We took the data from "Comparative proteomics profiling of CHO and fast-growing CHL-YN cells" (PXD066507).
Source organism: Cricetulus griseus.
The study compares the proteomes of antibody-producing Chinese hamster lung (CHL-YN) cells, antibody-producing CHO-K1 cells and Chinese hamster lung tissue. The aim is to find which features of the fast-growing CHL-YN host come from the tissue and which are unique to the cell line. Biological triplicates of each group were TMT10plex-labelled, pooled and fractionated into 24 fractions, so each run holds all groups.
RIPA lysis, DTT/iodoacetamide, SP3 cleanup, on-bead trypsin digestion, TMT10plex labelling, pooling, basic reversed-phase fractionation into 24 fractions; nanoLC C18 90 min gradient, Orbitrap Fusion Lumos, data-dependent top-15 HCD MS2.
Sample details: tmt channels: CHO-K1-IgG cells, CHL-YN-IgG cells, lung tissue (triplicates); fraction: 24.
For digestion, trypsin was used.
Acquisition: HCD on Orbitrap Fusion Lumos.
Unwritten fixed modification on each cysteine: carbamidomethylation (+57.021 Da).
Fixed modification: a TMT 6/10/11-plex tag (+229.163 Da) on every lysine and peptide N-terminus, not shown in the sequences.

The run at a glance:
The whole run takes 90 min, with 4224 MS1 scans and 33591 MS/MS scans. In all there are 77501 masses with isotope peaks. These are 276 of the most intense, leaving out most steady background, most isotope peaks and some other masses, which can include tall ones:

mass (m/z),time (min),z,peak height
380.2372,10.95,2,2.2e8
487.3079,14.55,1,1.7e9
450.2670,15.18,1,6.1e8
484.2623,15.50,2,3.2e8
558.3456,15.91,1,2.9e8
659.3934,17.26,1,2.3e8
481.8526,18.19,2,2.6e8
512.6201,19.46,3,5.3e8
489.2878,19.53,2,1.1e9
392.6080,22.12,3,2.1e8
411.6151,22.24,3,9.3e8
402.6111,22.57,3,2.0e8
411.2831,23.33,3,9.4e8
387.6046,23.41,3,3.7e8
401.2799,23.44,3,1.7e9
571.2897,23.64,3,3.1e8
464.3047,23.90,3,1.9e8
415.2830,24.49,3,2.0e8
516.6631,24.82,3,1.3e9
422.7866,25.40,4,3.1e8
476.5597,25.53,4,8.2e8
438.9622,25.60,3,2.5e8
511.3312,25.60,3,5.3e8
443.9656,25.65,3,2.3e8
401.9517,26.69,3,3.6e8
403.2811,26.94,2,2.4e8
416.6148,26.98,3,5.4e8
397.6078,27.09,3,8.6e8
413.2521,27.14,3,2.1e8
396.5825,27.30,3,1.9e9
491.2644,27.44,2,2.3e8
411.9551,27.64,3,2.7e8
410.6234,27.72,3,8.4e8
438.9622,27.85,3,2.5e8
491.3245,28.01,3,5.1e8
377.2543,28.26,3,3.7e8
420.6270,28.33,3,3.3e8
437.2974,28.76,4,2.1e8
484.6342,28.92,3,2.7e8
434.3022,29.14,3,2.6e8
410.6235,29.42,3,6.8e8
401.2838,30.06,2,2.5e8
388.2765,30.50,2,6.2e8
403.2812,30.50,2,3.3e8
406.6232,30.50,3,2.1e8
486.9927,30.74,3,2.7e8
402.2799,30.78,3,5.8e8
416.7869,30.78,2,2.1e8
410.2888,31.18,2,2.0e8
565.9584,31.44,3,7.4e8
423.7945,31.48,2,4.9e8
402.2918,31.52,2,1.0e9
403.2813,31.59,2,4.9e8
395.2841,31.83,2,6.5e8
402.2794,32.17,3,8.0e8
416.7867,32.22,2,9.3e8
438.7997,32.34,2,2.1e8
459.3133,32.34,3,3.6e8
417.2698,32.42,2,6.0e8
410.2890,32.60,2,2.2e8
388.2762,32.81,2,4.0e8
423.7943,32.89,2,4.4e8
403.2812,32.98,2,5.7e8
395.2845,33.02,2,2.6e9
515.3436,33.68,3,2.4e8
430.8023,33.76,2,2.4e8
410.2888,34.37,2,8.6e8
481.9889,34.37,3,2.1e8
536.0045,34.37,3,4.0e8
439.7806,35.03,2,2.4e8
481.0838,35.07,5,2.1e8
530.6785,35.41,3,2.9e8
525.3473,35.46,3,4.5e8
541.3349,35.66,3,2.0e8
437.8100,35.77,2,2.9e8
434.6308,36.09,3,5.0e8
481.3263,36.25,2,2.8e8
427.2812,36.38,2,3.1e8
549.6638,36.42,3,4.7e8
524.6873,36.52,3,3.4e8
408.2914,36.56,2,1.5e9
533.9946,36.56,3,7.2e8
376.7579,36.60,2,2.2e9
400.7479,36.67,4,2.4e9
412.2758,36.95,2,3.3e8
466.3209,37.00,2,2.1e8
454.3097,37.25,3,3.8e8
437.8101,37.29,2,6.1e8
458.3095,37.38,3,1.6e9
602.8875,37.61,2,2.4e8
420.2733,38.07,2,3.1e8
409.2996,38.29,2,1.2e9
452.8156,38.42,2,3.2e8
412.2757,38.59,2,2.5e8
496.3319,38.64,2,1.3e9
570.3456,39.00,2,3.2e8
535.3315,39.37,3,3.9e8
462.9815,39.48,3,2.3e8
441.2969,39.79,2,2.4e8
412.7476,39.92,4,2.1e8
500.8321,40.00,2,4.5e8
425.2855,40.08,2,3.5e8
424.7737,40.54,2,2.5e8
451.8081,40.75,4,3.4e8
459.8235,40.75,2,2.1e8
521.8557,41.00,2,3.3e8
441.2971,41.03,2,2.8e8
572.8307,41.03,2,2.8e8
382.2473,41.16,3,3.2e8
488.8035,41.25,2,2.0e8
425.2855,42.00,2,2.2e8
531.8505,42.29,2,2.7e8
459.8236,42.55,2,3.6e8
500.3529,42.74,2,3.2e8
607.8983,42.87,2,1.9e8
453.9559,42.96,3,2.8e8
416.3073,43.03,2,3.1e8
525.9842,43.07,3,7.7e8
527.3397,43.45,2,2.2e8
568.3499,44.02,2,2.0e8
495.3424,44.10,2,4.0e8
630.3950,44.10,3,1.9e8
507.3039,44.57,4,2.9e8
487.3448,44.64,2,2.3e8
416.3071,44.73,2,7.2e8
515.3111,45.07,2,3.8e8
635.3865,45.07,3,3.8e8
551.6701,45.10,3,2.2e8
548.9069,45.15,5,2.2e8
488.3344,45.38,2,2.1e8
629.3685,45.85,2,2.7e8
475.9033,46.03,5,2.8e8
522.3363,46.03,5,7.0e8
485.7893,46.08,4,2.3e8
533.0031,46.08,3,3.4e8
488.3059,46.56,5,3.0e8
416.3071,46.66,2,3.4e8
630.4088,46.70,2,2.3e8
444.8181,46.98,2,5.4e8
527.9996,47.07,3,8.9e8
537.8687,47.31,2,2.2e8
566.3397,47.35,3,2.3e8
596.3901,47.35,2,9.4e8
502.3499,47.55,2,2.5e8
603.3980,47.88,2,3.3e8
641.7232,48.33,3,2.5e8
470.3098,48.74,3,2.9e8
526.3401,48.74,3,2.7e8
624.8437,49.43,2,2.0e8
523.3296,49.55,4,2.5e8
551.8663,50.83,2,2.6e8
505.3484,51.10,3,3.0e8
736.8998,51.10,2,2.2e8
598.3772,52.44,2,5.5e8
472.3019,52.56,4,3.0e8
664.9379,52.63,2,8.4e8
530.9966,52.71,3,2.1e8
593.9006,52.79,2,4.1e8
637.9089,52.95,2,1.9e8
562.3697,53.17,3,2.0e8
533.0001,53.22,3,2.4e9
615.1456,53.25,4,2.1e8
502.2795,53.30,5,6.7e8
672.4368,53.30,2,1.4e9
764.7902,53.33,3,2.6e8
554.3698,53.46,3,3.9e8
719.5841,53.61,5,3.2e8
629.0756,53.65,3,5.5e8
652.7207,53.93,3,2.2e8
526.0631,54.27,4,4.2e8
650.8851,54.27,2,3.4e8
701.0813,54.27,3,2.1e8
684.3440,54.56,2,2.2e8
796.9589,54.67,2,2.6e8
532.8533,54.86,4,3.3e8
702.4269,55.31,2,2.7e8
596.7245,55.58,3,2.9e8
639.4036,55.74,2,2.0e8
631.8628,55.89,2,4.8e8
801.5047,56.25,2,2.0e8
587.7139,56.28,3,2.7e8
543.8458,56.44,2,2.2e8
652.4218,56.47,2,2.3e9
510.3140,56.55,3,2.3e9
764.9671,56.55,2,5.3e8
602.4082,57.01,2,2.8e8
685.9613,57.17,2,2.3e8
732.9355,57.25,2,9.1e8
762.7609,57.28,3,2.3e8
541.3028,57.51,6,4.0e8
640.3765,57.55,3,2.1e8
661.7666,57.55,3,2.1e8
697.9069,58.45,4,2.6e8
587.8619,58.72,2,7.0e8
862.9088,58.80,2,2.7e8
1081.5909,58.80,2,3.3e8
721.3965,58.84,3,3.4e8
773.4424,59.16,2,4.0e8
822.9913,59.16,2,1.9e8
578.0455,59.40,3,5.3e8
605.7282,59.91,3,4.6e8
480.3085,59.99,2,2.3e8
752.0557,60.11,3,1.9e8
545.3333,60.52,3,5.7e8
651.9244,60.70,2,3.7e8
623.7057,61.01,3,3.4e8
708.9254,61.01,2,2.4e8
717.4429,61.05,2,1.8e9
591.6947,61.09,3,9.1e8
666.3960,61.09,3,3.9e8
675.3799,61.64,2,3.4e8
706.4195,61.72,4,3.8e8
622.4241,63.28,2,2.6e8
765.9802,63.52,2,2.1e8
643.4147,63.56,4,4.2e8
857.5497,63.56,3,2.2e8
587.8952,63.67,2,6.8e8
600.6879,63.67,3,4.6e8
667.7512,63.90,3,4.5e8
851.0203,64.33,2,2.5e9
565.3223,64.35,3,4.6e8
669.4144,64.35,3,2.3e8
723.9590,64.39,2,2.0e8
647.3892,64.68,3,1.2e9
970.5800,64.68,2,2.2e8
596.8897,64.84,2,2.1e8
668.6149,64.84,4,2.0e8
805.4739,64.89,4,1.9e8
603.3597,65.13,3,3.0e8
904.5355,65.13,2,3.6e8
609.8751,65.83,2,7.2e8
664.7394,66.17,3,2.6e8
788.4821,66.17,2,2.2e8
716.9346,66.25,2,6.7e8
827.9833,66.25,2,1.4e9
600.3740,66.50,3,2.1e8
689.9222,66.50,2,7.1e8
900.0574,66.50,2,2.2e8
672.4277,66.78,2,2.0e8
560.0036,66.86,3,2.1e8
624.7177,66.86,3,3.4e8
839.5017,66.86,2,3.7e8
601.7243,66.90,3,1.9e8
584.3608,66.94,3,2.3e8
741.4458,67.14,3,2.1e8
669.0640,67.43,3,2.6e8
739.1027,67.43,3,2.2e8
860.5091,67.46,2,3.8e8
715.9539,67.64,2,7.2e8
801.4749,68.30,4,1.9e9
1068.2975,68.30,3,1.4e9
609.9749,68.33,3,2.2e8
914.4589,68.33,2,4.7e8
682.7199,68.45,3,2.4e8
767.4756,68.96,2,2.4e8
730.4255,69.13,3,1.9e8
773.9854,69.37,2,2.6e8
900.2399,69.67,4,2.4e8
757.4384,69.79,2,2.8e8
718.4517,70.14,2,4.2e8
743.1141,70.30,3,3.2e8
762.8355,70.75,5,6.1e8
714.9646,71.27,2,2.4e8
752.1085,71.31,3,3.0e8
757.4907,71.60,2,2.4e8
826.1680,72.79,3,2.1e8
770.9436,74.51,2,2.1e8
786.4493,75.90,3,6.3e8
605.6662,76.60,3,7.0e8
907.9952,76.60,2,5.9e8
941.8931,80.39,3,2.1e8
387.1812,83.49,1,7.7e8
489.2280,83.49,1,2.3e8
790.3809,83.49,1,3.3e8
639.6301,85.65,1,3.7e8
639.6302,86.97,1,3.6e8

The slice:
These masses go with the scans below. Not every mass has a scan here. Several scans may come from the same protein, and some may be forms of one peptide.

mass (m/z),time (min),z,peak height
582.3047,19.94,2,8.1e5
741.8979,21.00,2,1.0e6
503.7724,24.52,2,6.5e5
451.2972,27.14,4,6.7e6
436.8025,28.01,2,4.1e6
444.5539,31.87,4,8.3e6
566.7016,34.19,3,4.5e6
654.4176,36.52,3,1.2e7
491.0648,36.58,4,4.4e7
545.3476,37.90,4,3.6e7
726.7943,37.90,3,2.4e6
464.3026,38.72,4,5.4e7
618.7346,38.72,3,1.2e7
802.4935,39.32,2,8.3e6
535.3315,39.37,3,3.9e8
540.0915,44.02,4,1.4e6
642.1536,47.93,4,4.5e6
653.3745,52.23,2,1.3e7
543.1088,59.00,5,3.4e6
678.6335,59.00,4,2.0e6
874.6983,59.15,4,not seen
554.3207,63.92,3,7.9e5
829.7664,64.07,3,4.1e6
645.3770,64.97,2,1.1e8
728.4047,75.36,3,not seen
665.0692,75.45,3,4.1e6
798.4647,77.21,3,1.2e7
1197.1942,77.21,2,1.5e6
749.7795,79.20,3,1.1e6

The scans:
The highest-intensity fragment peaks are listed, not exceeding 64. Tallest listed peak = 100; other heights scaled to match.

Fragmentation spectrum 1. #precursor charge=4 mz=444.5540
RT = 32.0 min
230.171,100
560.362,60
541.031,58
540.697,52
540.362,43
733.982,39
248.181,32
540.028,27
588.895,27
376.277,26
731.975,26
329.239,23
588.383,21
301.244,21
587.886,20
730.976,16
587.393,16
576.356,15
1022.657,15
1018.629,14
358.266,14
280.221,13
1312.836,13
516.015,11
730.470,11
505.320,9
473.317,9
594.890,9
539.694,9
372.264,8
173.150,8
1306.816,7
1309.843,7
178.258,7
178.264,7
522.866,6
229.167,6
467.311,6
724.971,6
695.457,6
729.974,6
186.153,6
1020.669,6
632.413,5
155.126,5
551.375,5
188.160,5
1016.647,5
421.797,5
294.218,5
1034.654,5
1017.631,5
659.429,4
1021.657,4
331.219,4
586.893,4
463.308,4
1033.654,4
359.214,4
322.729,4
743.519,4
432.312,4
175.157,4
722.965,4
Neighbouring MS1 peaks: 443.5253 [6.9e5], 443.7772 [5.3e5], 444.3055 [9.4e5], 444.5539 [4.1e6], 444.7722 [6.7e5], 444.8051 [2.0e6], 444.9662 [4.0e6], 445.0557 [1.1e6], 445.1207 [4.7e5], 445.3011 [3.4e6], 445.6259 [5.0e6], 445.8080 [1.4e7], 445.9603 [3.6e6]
Candidate peptides:
1. KGVVKAEK (prob. 90%)
From: High mobility group protein B1 (HMGB1, P07156)
What each peak is:
intact tag	230.171
b1++	294.218
b2++	322.729
y1-H2O	358.266
b3++	372.264
y1	376.277
b4++	421.797
y4++	467.311
y2	505.320
y3	576.356
y7++	594.890
b3	743.519

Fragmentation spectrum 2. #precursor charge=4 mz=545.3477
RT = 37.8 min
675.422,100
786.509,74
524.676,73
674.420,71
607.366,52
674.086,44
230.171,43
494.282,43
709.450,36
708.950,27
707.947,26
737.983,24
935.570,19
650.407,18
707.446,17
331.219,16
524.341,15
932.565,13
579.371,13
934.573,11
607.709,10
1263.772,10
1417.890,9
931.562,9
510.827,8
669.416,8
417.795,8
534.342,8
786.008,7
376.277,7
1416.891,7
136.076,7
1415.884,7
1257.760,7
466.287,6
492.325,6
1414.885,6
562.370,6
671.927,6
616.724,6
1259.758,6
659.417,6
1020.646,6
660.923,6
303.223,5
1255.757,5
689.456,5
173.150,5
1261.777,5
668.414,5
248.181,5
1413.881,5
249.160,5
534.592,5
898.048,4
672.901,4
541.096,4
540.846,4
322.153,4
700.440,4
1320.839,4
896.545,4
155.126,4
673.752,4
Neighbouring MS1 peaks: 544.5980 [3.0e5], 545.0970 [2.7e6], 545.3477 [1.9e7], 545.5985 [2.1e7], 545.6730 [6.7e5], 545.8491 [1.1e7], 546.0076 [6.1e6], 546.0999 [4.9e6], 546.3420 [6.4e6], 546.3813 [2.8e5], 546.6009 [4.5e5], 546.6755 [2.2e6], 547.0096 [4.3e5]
Candidate peptides:
1. TYIPPKGETKK (prob. 99%)
From: High mobility group protein B1 (HMGB1, P07156)
What each peak is:
imm(Y)	136.076
intact tag	230.171
a1	303.223
b1	331.219
y1	376.277
y3++	417.795
a2	466.287
y7+++	492.325
b2	494.282
y5++	510.827
y8+++	524.676
precursor-H2O++++	540.846
precursor-NH3++++	541.096
y9+++	562.370
a3	579.371
b3	607.366
y10+++	616.724
b8++	672.901
y6++	689.456
y7++	737.983
y8++	786.509
y5	1020.646

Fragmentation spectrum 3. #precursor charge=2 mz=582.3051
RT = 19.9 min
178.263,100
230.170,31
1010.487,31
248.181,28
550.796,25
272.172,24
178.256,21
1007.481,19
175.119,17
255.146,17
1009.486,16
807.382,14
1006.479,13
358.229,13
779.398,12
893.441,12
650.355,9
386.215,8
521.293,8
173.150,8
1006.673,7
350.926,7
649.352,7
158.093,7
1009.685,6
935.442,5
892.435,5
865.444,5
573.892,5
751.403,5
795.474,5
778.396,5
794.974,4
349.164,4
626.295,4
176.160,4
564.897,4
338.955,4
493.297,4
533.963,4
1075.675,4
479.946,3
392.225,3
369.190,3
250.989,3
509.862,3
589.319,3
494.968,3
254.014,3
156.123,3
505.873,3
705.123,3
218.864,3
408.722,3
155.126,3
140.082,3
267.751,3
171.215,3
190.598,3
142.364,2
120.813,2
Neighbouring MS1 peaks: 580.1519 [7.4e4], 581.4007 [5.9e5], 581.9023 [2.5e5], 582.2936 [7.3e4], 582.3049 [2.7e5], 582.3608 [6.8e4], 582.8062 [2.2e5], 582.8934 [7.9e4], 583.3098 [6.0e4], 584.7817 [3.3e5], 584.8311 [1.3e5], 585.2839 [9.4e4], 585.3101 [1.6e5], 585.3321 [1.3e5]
Candidate peptides:
1. QYQENPR (prob. 99%)
From: Serine/threonine-protein kinase VRK2 (Vrk2, A0A9J7J6E9)
What each peak is:
y1-NH3	158.093
y1	175.119
intact tag	230.170
y2-NH3	255.146
y2	272.172
b1	358.229
y3-NH3	369.190
y3	386.215
a2	493.297
b2	521.293
y5-NH3	626.295
b3	649.352
b4	778.396
b5	892.435

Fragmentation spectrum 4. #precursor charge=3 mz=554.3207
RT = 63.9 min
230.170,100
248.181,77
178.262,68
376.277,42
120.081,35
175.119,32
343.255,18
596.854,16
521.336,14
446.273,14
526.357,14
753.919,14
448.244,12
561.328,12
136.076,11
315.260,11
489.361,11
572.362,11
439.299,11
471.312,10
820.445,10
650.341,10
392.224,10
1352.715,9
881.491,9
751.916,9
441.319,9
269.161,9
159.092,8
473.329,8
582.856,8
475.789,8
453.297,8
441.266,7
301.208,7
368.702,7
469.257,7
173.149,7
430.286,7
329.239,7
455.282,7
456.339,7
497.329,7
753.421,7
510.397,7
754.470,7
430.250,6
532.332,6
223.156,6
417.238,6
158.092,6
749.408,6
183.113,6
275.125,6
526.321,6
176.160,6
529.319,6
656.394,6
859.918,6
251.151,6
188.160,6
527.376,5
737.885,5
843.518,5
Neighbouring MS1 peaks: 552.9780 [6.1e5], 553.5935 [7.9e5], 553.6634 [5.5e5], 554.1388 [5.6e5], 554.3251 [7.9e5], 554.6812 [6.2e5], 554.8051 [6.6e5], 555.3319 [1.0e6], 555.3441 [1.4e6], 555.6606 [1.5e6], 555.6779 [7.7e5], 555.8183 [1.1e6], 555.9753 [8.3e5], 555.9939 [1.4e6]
Candidate peptides:
1. AKEYLEFFR (prob. 80%)
2. other (prob. 20%)
From: Zinc finger and BTB domain-containing protein 7A (A0A8C2MKK3), if the peptide is right
What each peak is:
imm(F)	120.081
imm(Y)	136.076
y1-NH3	158.092
y1	175.119
intact tag	230.170
b1	301.208
y3	469.257
b4++	475.789
b5++	532.332
b6++	596.854

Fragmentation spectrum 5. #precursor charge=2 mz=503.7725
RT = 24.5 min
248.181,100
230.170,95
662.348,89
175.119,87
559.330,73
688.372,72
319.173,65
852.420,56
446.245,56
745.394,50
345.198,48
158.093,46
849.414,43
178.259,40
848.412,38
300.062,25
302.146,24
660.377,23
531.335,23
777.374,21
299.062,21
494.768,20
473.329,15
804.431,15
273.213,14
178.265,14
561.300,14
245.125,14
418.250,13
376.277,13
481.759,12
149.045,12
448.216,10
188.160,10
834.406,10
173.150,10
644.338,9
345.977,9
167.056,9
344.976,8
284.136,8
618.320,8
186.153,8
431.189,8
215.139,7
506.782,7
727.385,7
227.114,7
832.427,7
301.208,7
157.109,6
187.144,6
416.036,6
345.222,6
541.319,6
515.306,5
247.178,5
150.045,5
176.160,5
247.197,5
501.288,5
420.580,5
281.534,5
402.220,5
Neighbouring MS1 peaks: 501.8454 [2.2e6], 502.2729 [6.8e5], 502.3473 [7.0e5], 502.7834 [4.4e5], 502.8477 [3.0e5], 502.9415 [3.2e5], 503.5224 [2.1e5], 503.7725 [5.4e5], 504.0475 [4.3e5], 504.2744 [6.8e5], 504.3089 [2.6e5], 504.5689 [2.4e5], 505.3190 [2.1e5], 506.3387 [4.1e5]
Candidate peptides:
1. DTLEGSR (prob. 99%)
From: Ankyrin repeat domain-containing protein 11 (Ankrd11, A0A8C2MFN7)
What each peak is:
y1-H2O	157.109
y1-NH3	158.093
y1	175.119
internal TL-CO	187.144
internal TL	215.139
intact tag	230.170
y2-NH3	245.125
y3-NH3	302.146
y3	319.173
b1	345.198
a2	418.250
y4-NH3	431.189
b2	446.245
y4	448.216
precursor-H2O++	494.768
a3	531.335
b3-H2O	541.319
b3	559.330
y5	561.300
y6-H2O	644.338
a4	660.377
y6	662.348
b4	688.372
b5-H2O	727.385
b5	745.394
a6	804.431
b6	832.427

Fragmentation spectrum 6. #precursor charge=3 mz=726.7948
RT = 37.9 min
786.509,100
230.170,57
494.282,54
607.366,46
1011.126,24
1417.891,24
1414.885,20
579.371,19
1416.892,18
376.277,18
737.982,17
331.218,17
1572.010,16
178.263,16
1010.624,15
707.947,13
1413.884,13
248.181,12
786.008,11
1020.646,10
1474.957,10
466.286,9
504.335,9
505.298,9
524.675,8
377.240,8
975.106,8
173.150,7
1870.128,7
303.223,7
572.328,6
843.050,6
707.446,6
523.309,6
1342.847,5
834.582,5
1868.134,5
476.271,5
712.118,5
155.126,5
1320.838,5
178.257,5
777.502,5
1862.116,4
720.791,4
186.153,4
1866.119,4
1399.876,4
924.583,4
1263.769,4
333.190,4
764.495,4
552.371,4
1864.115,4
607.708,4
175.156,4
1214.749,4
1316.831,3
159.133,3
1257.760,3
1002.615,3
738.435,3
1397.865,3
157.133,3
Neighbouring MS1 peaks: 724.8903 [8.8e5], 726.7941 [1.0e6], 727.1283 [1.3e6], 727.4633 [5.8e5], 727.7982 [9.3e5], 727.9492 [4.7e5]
Same neutral mass as scan 2, in a different charge state and at about the same time. Recurring here: that scan's b1, b2, b3, y1, y5, y7++, y8++ and y8+++.
Candidate peptides:
1. TYIPPKGETKK (prob. 99%)
From: High mobility group protein B1 (HMGB1, P07156)
What each peak is:
intact tag	230.170
a1	303.223
b1	331.218
y1	376.277
a2	466.286
b2-H2O	476.271
b2	494.282
y8+++	524.675
internal PPK	552.371
a3	579.371
b3	607.366
precursor-H2O+++	720.791
y7++	737.982
internal PPKGE	738.435
y8-H2O++	777.502
y8++	786.509
y3	834.582
y9++	843.050
y10++	924.583
y5	1020.646
y7	1474.957
y8	1572.010

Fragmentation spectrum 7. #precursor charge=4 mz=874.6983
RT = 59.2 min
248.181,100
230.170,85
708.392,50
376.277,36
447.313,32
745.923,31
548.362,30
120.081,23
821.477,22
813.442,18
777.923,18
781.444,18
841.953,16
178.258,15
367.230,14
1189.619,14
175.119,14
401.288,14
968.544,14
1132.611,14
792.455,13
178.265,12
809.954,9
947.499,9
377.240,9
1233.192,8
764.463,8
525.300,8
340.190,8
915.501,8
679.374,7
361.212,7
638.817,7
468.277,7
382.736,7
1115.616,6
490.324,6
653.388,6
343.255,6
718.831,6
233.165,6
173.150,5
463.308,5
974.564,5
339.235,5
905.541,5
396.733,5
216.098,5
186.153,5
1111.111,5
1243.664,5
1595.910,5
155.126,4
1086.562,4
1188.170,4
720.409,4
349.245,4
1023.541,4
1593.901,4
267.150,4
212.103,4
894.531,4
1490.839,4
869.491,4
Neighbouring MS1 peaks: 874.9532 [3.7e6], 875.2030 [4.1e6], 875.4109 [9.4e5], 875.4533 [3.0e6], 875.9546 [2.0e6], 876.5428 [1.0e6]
Candidate peptides: not identified

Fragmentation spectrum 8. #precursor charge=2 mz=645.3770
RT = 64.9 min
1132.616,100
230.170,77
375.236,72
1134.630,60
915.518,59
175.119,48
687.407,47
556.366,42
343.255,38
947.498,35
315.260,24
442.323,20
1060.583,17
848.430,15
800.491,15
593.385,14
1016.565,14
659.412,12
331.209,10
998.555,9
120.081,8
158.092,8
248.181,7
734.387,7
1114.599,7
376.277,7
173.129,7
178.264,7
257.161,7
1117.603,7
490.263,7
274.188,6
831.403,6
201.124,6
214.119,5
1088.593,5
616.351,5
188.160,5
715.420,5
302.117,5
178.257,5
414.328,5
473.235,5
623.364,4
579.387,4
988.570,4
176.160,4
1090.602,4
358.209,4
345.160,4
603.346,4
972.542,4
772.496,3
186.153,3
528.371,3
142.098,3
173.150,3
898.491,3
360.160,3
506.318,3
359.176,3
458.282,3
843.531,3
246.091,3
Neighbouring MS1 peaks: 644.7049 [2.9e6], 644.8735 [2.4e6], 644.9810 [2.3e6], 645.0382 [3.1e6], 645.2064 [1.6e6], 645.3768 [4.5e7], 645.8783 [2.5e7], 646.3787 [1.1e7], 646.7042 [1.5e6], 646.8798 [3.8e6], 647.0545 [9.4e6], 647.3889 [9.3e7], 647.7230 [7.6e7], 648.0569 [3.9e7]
Candidate peptides:
1. LVNMLDTVR (prob. 99%)
From: Caveolae associated 2 (Cavin2, G3IA88)
What each peak is:
y1-NH3	158.092
internal TV-CO	173.129
y1	175.119
internal TV	201.124
internal VN	214.119
intact tag	230.170
internal NM	246.091
y2-NH3	257.161
y2	274.188
a1	315.260
b1	343.255
internal VNM	345.160
y3-NH3	358.209
internal NML	359.176
internal MLD	360.160
y3	375.236
a2	414.328
b2	442.323
y4-NH3	473.235
y4	490.263
a3	528.371
b3	556.366
y5	603.346
a4	659.412
b4	687.407
y6	734.387
a5	772.496
b5	800.491
y7-NH3	831.403
y7	848.430
b6-NH3	898.491
b6	915.518
y8	947.498
a7	988.570
b7-H2O	998.555
b7	1016.565

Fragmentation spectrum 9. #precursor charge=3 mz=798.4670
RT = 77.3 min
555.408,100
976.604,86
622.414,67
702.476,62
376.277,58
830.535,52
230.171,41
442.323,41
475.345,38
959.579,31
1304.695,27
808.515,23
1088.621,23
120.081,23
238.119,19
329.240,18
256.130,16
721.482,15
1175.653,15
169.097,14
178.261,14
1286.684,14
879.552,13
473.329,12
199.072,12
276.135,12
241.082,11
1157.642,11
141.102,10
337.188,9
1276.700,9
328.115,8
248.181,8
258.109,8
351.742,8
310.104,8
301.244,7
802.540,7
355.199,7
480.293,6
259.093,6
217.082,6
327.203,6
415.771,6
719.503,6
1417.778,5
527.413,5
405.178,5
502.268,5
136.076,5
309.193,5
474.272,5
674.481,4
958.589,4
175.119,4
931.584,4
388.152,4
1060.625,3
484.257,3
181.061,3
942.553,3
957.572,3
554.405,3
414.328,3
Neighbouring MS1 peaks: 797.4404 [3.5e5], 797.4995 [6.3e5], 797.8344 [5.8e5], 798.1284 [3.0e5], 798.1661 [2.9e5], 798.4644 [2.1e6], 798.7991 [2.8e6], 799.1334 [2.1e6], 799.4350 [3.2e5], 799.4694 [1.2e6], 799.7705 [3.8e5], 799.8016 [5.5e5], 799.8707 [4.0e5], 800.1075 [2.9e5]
Candidate peptides:
1. VLIFQEESEIPASVFVK (prob. 99%)
From: Caveolae associated 2 (Cavin2, G3IA88)
What each peak is:
imm(F)	120.081
internal PA-CO	141.102
internal PA	169.097
internal ES-H2O	199.072
internal ES	217.082
intact tag	230.171
internal PAS-H2O	238.119
internal EE-H2O	241.082
internal PAS	256.130
internal QE	258.109
internal EE	259.093
internal FQ	276.135
a1	301.244
b1	329.240
internal PASV	355.199
y1	376.277
internal FQE	405.178
a2	414.328
b2	442.323
y2	475.345
y7-NH3++	480.293
internal PASVF	502.268
a3	527.413
b3	555.408
y3	622.414
a4	674.481
b4	702.476
y4	721.482
a5	802.540
y5	808.515
b5	830.535
y6	879.552
a6	931.584
b6-NH3	942.553
y7-H2O	958.589
b6	959.579
y7	976.604
a7	1060.625
b7	1088.621
b8-H2O	1157.642
b8	1175.653
a9	1276.700
b9-H2O	1286.684
b9	1304.695
b10	1417.778

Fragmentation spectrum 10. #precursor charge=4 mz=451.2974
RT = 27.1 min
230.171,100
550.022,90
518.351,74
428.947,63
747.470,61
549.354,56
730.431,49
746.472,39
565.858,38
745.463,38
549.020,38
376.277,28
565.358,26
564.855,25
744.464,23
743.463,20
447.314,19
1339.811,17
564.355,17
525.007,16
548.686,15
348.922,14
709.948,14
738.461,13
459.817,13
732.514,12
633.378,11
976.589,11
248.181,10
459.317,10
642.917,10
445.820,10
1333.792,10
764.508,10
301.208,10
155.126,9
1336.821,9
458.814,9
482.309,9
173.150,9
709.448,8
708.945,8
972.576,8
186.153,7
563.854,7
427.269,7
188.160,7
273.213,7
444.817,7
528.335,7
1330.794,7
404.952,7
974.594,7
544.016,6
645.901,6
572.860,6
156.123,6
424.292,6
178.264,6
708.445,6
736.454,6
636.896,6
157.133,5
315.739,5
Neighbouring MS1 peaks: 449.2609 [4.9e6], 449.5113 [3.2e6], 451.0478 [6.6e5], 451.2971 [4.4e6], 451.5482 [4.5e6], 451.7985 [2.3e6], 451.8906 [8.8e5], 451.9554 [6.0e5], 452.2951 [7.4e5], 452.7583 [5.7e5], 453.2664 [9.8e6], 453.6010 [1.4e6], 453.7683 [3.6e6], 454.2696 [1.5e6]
Candidate peptides:
1. AKGKPDAAK (prob. 99%)
From: High mobility group protein B1 (HMGB1, P07156)
What each peak is:
intact tag	230.171
a1	273.213
b1	301.208
y1	376.277
b6+++	428.947
y2	447.314
y3	518.351
y7-H2O++	563.854
y7++	572.860
y4	633.378
b6++	642.917
y5	730.431

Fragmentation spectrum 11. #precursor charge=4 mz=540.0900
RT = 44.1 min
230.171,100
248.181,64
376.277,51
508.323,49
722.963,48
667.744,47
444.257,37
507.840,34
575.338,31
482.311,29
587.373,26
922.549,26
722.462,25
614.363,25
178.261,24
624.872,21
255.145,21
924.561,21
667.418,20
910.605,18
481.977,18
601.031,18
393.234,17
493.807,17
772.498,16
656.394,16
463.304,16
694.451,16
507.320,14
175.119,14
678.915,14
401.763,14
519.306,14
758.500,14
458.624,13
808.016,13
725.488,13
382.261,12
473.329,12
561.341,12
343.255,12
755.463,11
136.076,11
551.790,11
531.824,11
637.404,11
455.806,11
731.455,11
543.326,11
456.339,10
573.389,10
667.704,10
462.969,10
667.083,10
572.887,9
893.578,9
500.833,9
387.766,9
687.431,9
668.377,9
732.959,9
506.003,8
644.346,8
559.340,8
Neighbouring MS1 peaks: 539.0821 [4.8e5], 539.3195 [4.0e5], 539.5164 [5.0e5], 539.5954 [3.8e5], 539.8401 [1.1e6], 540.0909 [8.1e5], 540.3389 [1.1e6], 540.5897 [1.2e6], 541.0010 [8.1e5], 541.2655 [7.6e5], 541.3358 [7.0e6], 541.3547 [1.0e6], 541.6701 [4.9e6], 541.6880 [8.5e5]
Candidate peptides:
1. KKAELEGVAVTAPR picked at isotope +1 (prob. 80%)
2. other (prob. 20%)
From: Coiled-coil domain-containing protein 9 isoform X2 (Ccdc9, A0A9J7GN01), if the peptide is right
What each peak is:
y1	175.119
intact tag	230.171
y2-NH3	255.145
b4+++	382.261
y13++++	393.234
y4	444.257
b6+++	462.969
b6+++ 13C	463.304
b7+++	481.977
b7+++ 13C	482.311
y5	543.326
b4++	572.887
b4++ 13C	573.389
y6	614.363
b7++	722.462
b7++ 13C	722.963

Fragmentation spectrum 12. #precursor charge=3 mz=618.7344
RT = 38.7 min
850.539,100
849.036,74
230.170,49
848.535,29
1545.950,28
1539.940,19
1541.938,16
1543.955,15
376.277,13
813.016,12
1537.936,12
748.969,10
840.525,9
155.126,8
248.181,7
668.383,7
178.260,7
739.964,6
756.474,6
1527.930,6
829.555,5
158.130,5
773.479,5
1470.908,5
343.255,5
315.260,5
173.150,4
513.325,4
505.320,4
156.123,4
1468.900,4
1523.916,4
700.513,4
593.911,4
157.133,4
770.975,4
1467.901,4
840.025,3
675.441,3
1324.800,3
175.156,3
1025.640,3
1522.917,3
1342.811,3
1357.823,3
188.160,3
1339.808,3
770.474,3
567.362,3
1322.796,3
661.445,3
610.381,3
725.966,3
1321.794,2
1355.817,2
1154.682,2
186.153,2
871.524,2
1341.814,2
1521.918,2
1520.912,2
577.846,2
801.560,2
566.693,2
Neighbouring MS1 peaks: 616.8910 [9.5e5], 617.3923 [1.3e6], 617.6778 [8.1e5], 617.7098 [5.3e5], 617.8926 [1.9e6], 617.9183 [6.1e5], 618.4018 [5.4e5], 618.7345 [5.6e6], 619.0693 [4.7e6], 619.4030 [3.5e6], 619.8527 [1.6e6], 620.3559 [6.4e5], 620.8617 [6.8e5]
Candidate peptides:
1. LKEKYEK (prob. 90%)
From: High mobility group protein B1 (HMGB1, P07156)
What each peak is:
intact tag	230.170
a1	315.260
b1	343.255
y1	376.277
y2	505.320
y4++	513.325
y5++	577.846
b4++	593.911
y3	668.383
b5++	675.441
b2	700.513
b6++	739.964
y6++	756.474
a3	801.560
b3	829.555
y4	1025.640
y5	1154.682

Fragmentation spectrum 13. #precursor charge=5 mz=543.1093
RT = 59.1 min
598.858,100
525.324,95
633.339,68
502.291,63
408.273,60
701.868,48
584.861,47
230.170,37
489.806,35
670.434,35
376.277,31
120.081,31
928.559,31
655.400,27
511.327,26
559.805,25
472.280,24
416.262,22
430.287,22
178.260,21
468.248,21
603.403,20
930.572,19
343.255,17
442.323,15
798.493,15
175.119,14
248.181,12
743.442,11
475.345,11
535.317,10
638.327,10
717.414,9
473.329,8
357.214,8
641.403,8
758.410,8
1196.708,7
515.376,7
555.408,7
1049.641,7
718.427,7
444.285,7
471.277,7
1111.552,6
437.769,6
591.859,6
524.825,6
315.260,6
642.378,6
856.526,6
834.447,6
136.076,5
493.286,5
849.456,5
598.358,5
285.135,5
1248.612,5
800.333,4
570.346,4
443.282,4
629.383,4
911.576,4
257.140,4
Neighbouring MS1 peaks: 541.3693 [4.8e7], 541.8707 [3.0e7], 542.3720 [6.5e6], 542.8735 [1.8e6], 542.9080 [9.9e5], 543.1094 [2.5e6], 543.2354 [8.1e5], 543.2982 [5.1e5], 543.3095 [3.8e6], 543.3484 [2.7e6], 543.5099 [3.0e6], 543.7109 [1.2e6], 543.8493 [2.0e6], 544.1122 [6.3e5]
Candidate peptides:
1. LKDYAFIHFDERDGAVK (prob. 99%)
From: Heterogeneous nuclear ribonucleoprotein Q (H671_4g13231, A0A061I130)
What each peak is:
imm(F)	120.081
imm(Y)	136.076
intact tag	230.170
internal HF-CO	257.140
internal HF	285.135
a1	315.260
b1	343.255
y1	376.277
b3++	408.273
y6++	437.769
y10+++	468.248
y2	475.345
b4++	489.806
y7-H2O++	493.286
y7++	502.291
b5++	525.324
y8++	559.805
b6++	598.858
y4	603.403
y9++	633.339
b7++	655.400
y10++	701.868
y5	718.427
y11++	758.410
y6-H2O	856.526
b5	1049.641
b6	1196.708

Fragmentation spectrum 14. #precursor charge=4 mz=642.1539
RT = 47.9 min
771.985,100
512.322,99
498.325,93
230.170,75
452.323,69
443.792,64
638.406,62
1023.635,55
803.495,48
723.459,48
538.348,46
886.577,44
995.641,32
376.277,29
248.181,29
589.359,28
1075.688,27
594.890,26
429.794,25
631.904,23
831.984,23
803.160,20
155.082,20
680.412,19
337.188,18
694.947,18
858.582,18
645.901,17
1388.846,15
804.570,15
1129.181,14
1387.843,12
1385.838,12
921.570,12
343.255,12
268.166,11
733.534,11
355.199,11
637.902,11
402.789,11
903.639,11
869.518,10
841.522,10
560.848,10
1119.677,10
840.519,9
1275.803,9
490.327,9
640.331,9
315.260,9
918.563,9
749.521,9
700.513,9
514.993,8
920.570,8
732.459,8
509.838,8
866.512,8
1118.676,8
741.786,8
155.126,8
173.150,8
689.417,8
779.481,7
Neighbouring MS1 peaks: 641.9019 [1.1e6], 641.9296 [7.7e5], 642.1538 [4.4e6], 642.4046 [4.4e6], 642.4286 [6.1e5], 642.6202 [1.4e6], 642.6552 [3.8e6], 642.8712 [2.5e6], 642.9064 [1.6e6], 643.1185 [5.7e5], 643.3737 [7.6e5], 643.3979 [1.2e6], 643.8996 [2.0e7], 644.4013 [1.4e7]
Candidate peptides:
1. IKGEHPGLSIGDVAKK (prob. 65%)
2. IKGEHPGLSLGDVAKK (prob. 30%)
From: High mobility group protein B1 (HMGB1, P07156)
What each peak is, taking the likeliest candidate:
internal PG	155.082
intact tag	230.170
internal PGL	268.166
a1	315.260
b1	343.255
internal PGLS	355.199
y1	376.277
y3++	402.789
b4++	443.792
y4++	452.323
y5++	509.838
b5++	512.322
y11+++	514.993
y6++	538.348
b6++	560.848
b7++	589.359
y7++	594.890
precursor-NH3++++	637.902
y8++	638.406
b8++	645.901
b9-H2O++	680.412
b9++	689.417
y9++	694.947
b2	700.513
y10++	723.459
y2	733.534
y15+++	741.786
y11++	771.985
y3	804.570
b12++	831.984
y12++	840.519
a4	858.582
b4	886.577
y4	903.639
a5	995.641
b5	1023.635
y6	1075.688
y8	1275.803

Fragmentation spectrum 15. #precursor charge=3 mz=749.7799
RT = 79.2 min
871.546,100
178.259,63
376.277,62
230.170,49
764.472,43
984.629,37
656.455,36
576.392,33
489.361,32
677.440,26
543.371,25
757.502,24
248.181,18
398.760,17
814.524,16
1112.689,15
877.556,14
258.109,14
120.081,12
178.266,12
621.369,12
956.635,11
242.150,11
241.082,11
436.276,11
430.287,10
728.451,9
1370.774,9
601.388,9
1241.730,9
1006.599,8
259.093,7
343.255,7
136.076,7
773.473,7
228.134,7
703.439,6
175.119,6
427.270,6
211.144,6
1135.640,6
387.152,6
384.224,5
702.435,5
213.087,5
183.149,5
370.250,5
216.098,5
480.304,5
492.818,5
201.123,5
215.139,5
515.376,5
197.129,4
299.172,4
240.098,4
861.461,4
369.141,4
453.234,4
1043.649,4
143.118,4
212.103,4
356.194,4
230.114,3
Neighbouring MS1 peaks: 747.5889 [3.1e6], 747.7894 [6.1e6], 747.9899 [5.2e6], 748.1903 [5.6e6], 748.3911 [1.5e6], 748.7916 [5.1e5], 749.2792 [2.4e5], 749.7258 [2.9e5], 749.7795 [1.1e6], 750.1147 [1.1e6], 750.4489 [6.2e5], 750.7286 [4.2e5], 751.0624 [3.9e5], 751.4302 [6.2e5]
Candidate peptides:
1. LSLLTGGLQEELSTSLK (prob. 99%)
From: Kinesin-like protein (Kif20a, A0A8C2LR41)
What each peak is:
internal LT-H2O	197.129
internal SL	201.123
internal LT	215.139
internal TGG	216.098
internal GGL	228.134
internal QE-CO	230.114
intact tag	230.170
internal QE-H2O	240.098
internal EE-H2O	241.082
internal LQ	242.150
internal QE	258.109
internal EE	259.093
internal GLQ	299.172
b1	343.255
internal GGLQ	356.194
internal QEE-H2O	369.141
y1	376.277
internal QEE	387.152
b2	430.287
y2	489.361
a3	515.376
b3	543.371
y3	576.392
b4	656.455
y4	677.440
b5	757.502
y5	764.472
b6	814.524
b7	871.546
y6	877.556
a8	956.635
b8	984.629
y7	1006.599
b9	1112.689
y8	1135.640
b10	1241.730
b11	1370.774

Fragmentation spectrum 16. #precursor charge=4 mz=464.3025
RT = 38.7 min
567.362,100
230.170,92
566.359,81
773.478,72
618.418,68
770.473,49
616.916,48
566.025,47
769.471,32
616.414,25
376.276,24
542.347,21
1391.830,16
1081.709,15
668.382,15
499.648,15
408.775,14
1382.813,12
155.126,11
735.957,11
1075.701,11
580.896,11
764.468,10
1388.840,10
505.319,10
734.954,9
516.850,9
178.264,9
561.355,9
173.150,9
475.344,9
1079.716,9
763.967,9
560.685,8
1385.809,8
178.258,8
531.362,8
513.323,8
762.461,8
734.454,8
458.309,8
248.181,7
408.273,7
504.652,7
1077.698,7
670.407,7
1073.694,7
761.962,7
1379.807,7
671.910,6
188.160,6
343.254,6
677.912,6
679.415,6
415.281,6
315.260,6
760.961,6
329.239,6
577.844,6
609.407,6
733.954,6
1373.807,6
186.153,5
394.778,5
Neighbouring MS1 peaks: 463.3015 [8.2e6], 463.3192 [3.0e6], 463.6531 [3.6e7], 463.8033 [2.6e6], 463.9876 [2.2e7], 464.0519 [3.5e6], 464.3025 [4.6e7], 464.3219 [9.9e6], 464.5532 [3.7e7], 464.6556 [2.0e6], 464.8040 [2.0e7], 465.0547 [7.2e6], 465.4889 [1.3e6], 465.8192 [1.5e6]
Same neutral mass as scan 12, in a different charge state and at about the same time. Shared peaks include that scan's b1, y1, y2, y3, y4++ and y5++.
Candidate peptides:
1. LKEKYEK (prob. 90%)
From: High mobility group protein B1 (HMGB1, P07156)
What each peak is:
intact tag	230.170
a1	315.260
b1	343.254
y1	376.276
b3++	415.281
y6+++	504.652
y2	505.319
y4++	513.323
y5++	577.844
y3	668.382

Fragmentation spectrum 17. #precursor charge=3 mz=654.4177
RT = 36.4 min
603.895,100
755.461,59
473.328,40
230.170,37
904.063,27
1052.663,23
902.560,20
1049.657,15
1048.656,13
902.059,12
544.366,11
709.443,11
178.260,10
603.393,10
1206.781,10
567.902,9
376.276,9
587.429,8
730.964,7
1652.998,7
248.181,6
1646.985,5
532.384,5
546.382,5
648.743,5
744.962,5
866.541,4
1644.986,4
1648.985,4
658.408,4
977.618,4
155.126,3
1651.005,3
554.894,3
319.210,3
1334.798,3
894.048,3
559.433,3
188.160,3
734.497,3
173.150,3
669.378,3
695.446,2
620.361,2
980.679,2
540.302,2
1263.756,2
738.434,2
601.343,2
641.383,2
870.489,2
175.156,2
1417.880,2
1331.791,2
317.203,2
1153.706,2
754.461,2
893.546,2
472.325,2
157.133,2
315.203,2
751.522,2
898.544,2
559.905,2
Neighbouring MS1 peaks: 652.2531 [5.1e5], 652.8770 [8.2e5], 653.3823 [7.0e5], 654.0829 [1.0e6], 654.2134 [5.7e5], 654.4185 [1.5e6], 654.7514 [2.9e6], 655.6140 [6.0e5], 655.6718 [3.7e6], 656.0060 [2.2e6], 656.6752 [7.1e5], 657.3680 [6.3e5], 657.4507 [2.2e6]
Candidate peptides:
1. KFKDPNAPK (prob. 99%)
From: High mobility group protein B1 (HMGB1, P07156)
What each peak is:
intact tag	230.170
y1	376.276
y2	473.328
y3	544.366
b3++	546.382
a1	559.433
b1	587.429
b4++	603.895
internal FKD	620.361
y4-NH3	641.383
precursor-NH3+++	648.743
y4	658.408
b6++	709.443
b2	734.497
y5-NH3	738.434
b7++	744.962
y5	755.461
y6	870.489
b4	1206.781
b6	1417.880

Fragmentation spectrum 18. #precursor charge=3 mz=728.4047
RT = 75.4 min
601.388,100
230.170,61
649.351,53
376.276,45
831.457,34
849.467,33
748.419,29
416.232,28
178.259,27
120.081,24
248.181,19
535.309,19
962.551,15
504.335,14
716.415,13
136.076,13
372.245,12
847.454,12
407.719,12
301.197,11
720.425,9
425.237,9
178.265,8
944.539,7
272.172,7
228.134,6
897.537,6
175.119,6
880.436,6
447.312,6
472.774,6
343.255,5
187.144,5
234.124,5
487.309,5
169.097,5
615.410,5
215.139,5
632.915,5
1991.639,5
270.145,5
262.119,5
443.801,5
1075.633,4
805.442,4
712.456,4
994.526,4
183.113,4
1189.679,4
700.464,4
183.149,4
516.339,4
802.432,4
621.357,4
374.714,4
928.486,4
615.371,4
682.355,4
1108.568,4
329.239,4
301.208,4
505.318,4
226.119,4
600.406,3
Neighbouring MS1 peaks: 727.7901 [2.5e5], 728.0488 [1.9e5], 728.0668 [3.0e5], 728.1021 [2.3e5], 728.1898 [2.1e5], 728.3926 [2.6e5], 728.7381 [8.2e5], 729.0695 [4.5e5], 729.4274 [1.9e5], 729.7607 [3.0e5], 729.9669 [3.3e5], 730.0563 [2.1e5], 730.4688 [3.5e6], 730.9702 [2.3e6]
Candidate peptides:
1. AAYNVTLLNFMDPQK (prob. 99%)
From: Alpha-ketoglutarate-dependent dioxygenase FTO (Fto, A0A9J7JG17)
What each peak is:
imm(F)	120.081
imm(Y)	136.076
internal TL-CO	187.144
internal TL	215.139
internal PQ	226.119
internal LN	228.134
intact tag	230.170
internal NF-CO	234.124
internal NF	262.119
y3++	301.197
b1	301.208
b2	372.245
y1	376.276
y2-NH3	487.309
y2	504.335
b3	535.309
y3	601.388
a4	621.357
b4	649.351
y4	716.415
a5	720.425
b5	748.419
b6-H2O	831.457
y5	847.454
b6	849.467
b7-H2O	944.539
b7	962.551
y6	994.526
b8	1075.633
y7	1108.568
b9	1189.679

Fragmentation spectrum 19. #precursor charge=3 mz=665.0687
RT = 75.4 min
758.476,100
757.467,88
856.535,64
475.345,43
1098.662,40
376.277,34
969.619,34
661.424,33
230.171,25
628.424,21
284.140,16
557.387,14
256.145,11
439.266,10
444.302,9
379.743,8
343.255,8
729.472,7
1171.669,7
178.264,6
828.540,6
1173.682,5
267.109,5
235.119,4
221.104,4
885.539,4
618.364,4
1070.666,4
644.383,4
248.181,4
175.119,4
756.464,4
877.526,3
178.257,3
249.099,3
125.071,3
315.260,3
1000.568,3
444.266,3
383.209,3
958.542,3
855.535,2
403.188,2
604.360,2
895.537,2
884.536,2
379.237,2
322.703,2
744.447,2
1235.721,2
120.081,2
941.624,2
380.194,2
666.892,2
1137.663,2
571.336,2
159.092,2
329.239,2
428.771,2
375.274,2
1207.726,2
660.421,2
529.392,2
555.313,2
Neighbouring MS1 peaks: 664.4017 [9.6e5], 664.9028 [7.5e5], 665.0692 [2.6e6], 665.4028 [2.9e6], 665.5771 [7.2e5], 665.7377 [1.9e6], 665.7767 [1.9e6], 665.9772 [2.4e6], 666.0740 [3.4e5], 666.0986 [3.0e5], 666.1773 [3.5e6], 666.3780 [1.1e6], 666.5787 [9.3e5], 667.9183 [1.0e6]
Candidate peptides:
1. LTLAEVLEHPWVK (prob. 99%)
From: non-specific serine/threonine protein kinase (Aurka, A0A8C2MAH7)
What each peak is:
imm(W)	159.092
intact tag	230.171
internal HP	235.119
internal EH-H2O	249.099
internal PW-CO	256.145
internal EH	267.109
internal PW	284.140
a1	315.260
y3-NH3++	322.703
b1	343.255
y1	376.277
y4++	379.743
internal LEH	380.194
internal PWV	383.209
b2	444.302
y2	475.345
a3	529.392
b3	557.387
b9++	618.364
b4	628.424
y3	661.424
b10++	666.892
a5	729.472
b5	757.467
y4	758.476
a6	828.540
b6	856.535
y5	895.537
a7	941.624
b7	969.619
a8	1070.666
b8	1098.662
y7	1137.663
a9	1207.726
b9	1235.721

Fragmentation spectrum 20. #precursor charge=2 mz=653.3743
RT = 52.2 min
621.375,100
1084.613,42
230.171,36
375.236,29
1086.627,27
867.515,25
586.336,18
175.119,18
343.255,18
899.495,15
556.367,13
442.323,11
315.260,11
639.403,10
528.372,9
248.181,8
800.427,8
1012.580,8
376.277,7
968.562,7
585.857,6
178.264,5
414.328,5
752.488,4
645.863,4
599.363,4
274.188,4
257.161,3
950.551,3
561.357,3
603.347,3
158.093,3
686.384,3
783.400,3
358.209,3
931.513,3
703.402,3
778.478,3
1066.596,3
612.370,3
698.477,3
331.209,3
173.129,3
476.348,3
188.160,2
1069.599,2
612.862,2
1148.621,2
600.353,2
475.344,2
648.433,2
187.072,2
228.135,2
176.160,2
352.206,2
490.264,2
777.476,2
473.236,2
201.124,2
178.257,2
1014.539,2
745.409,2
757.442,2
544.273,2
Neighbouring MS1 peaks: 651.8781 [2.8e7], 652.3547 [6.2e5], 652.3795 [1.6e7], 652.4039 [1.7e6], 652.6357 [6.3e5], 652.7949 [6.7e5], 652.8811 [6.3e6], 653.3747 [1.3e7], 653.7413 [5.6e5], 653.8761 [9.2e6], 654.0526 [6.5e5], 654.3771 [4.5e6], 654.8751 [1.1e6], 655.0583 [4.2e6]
Compared with scan 8, the neutral mass is about 15.99 Da heavier. Shared peaks include scan 8's b1, b2, b3, y1, y2, y3, y4 and y5. Shifted by that mass: that scan's b4 to 703.402, b6 to 931.513.
Candidate peptides:
1. LVNM[Oxidation]LDTVR (prob. 99%)
From: Caveolae associated 2 (Cavin2, G3IA88)
What each peak is:
y1-NH3	158.093
y1	175.119
intact tag	230.171
y2-NH3	257.161
y2	274.188
a1	315.260
b1	343.255
y3-NH3	358.209
y3	375.236
a2	414.328
b2	442.323
y4-NH3	473.236
y4	490.264
a3	528.372
b3	556.367
y5	603.347
precursor-CH4SO++	621.375
b4-CH4SO	639.403
y6-CH4SO	686.384
b4	703.402
b5-CH4SO	752.488
y7-CH4SO	800.427
b6-CH4SO	867.515
y8-CH4SO	899.495
b6	931.513
b7-CH4SO	968.562

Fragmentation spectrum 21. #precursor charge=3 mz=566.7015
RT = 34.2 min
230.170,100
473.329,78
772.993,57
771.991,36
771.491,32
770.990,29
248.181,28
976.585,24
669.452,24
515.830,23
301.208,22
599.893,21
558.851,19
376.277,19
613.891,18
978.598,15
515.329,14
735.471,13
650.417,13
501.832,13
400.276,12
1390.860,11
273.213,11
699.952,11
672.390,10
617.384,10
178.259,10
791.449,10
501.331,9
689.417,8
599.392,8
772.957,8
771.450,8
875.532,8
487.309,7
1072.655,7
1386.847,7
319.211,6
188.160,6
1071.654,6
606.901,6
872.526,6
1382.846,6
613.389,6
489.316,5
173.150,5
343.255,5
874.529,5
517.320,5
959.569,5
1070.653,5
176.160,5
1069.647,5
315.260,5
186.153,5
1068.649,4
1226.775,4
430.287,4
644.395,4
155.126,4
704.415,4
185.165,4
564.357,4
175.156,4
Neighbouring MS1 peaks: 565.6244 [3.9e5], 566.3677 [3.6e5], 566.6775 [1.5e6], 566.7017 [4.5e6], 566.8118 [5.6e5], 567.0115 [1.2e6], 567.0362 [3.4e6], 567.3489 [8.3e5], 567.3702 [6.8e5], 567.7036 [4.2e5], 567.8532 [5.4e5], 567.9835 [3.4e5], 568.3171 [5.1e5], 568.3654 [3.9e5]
Candidate peptides:
1. AVSGQKPVPK (prob. 99%)
From: non-specific serine/threonine protein kinase (Aurka, A0A8C2MAH7)
What each peak is:
intact tag	230.170
a1	273.213
b1	301.208
y1	376.277
b2	400.276
y2	473.329
b3	487.309
b6++	515.329
b8++	613.389
a5	644.395
y4	669.452
b5	672.390

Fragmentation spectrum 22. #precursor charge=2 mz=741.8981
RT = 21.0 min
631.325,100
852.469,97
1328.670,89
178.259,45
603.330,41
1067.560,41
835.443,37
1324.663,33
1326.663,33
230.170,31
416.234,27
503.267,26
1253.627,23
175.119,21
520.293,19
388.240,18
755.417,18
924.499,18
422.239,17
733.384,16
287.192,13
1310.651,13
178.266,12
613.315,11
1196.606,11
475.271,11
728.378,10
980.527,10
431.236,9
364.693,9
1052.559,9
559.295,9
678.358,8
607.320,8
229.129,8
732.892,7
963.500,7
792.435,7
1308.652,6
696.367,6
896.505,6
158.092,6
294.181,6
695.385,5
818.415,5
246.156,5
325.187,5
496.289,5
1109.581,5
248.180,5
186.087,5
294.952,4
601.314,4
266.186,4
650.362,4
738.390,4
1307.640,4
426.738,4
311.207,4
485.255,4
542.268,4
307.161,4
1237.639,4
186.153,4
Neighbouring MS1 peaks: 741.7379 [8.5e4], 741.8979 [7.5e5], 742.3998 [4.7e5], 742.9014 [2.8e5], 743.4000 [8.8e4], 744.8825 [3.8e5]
Candidate peptides:
1. GESQPPVQGQAR (prob. 99%)
From: Bromodomain adjacent to zinc finger domain protein 2A (I79_013477, G3HRN1)
What each peak is:
y1-NH3	158.092
y1	175.119
internal QG	186.087
y2-NH3	229.129
intact tag	230.170
y2	246.156
b1	287.192
internal PPV	294.181
internal PVQ	325.187
a2	388.240
b2	416.234
internal QPPV	422.239
y8++	426.738
y4	431.236
a3	475.271
b3-H2O	485.255
b3	503.267
y5-NH3	542.268
y5	559.295
a4	603.330
internal PPVQGQ	607.320
b4-H2O	613.315
b4	631.325
b5	728.378
precursor-H2O++	732.892
precursor-NH3++	733.384
y7-NH3	738.390
y7	755.417
y8-NH3	835.443
y8	852.469
a7	896.505
b7	924.499
y9-NH3	963.500
y9	980.527
b8	1052.559
y10	1067.560
b9	1109.581
y11	1196.606
b10	1237.639

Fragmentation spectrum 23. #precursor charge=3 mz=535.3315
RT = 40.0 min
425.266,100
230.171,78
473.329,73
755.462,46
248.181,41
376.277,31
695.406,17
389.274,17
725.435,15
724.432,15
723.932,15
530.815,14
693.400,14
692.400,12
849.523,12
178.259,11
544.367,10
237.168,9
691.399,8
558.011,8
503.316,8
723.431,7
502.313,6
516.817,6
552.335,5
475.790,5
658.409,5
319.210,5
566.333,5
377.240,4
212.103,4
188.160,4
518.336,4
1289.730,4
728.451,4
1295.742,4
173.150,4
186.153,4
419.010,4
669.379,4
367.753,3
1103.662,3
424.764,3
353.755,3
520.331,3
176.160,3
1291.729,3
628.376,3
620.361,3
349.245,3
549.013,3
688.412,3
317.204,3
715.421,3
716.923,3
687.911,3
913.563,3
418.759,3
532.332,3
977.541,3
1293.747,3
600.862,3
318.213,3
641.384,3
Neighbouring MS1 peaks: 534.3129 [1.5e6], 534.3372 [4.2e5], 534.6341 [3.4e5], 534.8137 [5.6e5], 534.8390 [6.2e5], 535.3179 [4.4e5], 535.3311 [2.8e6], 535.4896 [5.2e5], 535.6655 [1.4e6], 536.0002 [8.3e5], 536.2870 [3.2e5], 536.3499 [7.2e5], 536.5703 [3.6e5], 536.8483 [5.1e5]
Against scan 17, this peptide measures about 357.26 Da lighter. Recurring here: that scan's y1, y2, y3, y4 and y5. Shifted by that mass, divided by the ion's charge: that scan's b2 to 377.240 (b1 here), b3++ to 367.753 (b2++ here), b4 to 849.523 (b3 here), b4++ to 425.266 (b3++ here), b6++ to 530.815 (b5++ here).
Candidate peptides:
1. FKDPNAPK (prob. 99%)
From: High mobility group protein B1 (HMGB1, P07156)
What each peak is:
internal PN	212.103
intact tag	230.171
y2++	237.168
a1	349.245
b2++	367.753
y1	376.277
b1	377.240
b3++	425.266
y2	473.329
b5++	530.815
y3	544.367
b6++	566.333
y4-NH3	641.384
y4	658.409
y5	755.462
b3	849.523

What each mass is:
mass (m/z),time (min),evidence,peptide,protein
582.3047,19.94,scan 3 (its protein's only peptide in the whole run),QYQENPR,Vrk2 (rests on one peptide)
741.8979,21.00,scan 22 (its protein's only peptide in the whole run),GESQPPVQGQAR,Bromodomain adjacent to zinc finger domain protein 2A (G3HRN1) (rests on one peptide)
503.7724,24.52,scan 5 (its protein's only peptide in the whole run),DTLEGSR,Ankrd11 (rests on one peptide)
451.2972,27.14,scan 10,AKGKPDAAK,HMGB1
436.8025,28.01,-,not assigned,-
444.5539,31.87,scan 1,KGVVKAEK,HMGB1
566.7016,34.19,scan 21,AVSGQKPVPK,Aurka
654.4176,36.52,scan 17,KFKDPNAPK,HMGB1
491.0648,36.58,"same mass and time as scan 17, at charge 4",KFKDPNAPK,HMGB1
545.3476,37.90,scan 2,TYIPPKGETKK,HMGB1
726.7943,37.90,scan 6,TYIPPKGETKK,HMGB1
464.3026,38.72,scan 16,LKEKYEK,HMGB1
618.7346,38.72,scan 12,LKEKYEK,HMGB1
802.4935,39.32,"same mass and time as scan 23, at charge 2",FKDPNAPK,HMGB1
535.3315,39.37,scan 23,FKDPNAPK,HMGB1
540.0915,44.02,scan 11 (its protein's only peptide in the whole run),KKAELEGVAVTAPR picked at isotope +1 (uncertain),"Ccdc9, if the peptide is right (rests on one peptide)"
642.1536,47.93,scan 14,IKGEHPGLSIGDVAKK (I or L uncertain),HMGB1
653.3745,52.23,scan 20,LVNM[Oxidation]LDTVR,Cavin2
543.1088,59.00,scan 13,LKDYAFIHFDERDGAVK,Heterogeneous nuclear ribonucleoprotein Q (A0A061I130)
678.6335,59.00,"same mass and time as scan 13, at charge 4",LKDYAFIHFDERDGAVK,Heterogeneous nuclear ribonucleoprotein Q (A0A061I130)
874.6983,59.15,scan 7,not assigned,-
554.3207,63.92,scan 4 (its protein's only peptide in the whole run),AKEYLEFFR (uncertain),"Zinc finger and BTB domain-containing protein 7A (A0A8C2MKK3), if the peptide is right (rests on one peptide)"
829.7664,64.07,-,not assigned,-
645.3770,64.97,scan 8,LVNMLDTVR,Cavin2
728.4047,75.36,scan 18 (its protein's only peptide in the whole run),AAYNVTLLNFMDPQK,Fto (rests on one peptide)
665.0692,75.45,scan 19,LTLAEVLEHPWVK,Aurka
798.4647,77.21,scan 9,VLIFQEESEIPASVFVK,Cavin2
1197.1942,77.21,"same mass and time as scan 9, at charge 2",VLIFQEESEIPASVFVK,Cavin2
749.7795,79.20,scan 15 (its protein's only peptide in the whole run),LSLLTGGLQEELSTSLK,Kif20a (rests on one peptide)

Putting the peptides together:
- Scans 1, 2, 6, 10, 12, 14, 16, 17 and 23: 7 peptides of High mobility group protein B1 (HMGB1, P07156). These scans cover residues 42-61, 78-93, 116-122 and 129-145 of its 180 residues.
- Scans 8, 9 and 20: 2 peptides of Caveolae associated 2 (Cavin2, G3IA88). These scans cover residues 65-73 and 157-173 of its 415 residues.
- Scans 19 and 21: 2 peptides of non-specific serine/threonine protein kinase (Aurka, A0A8C2MAH7). These scans cover residues 79-88 and 382-394 of its 414 residues.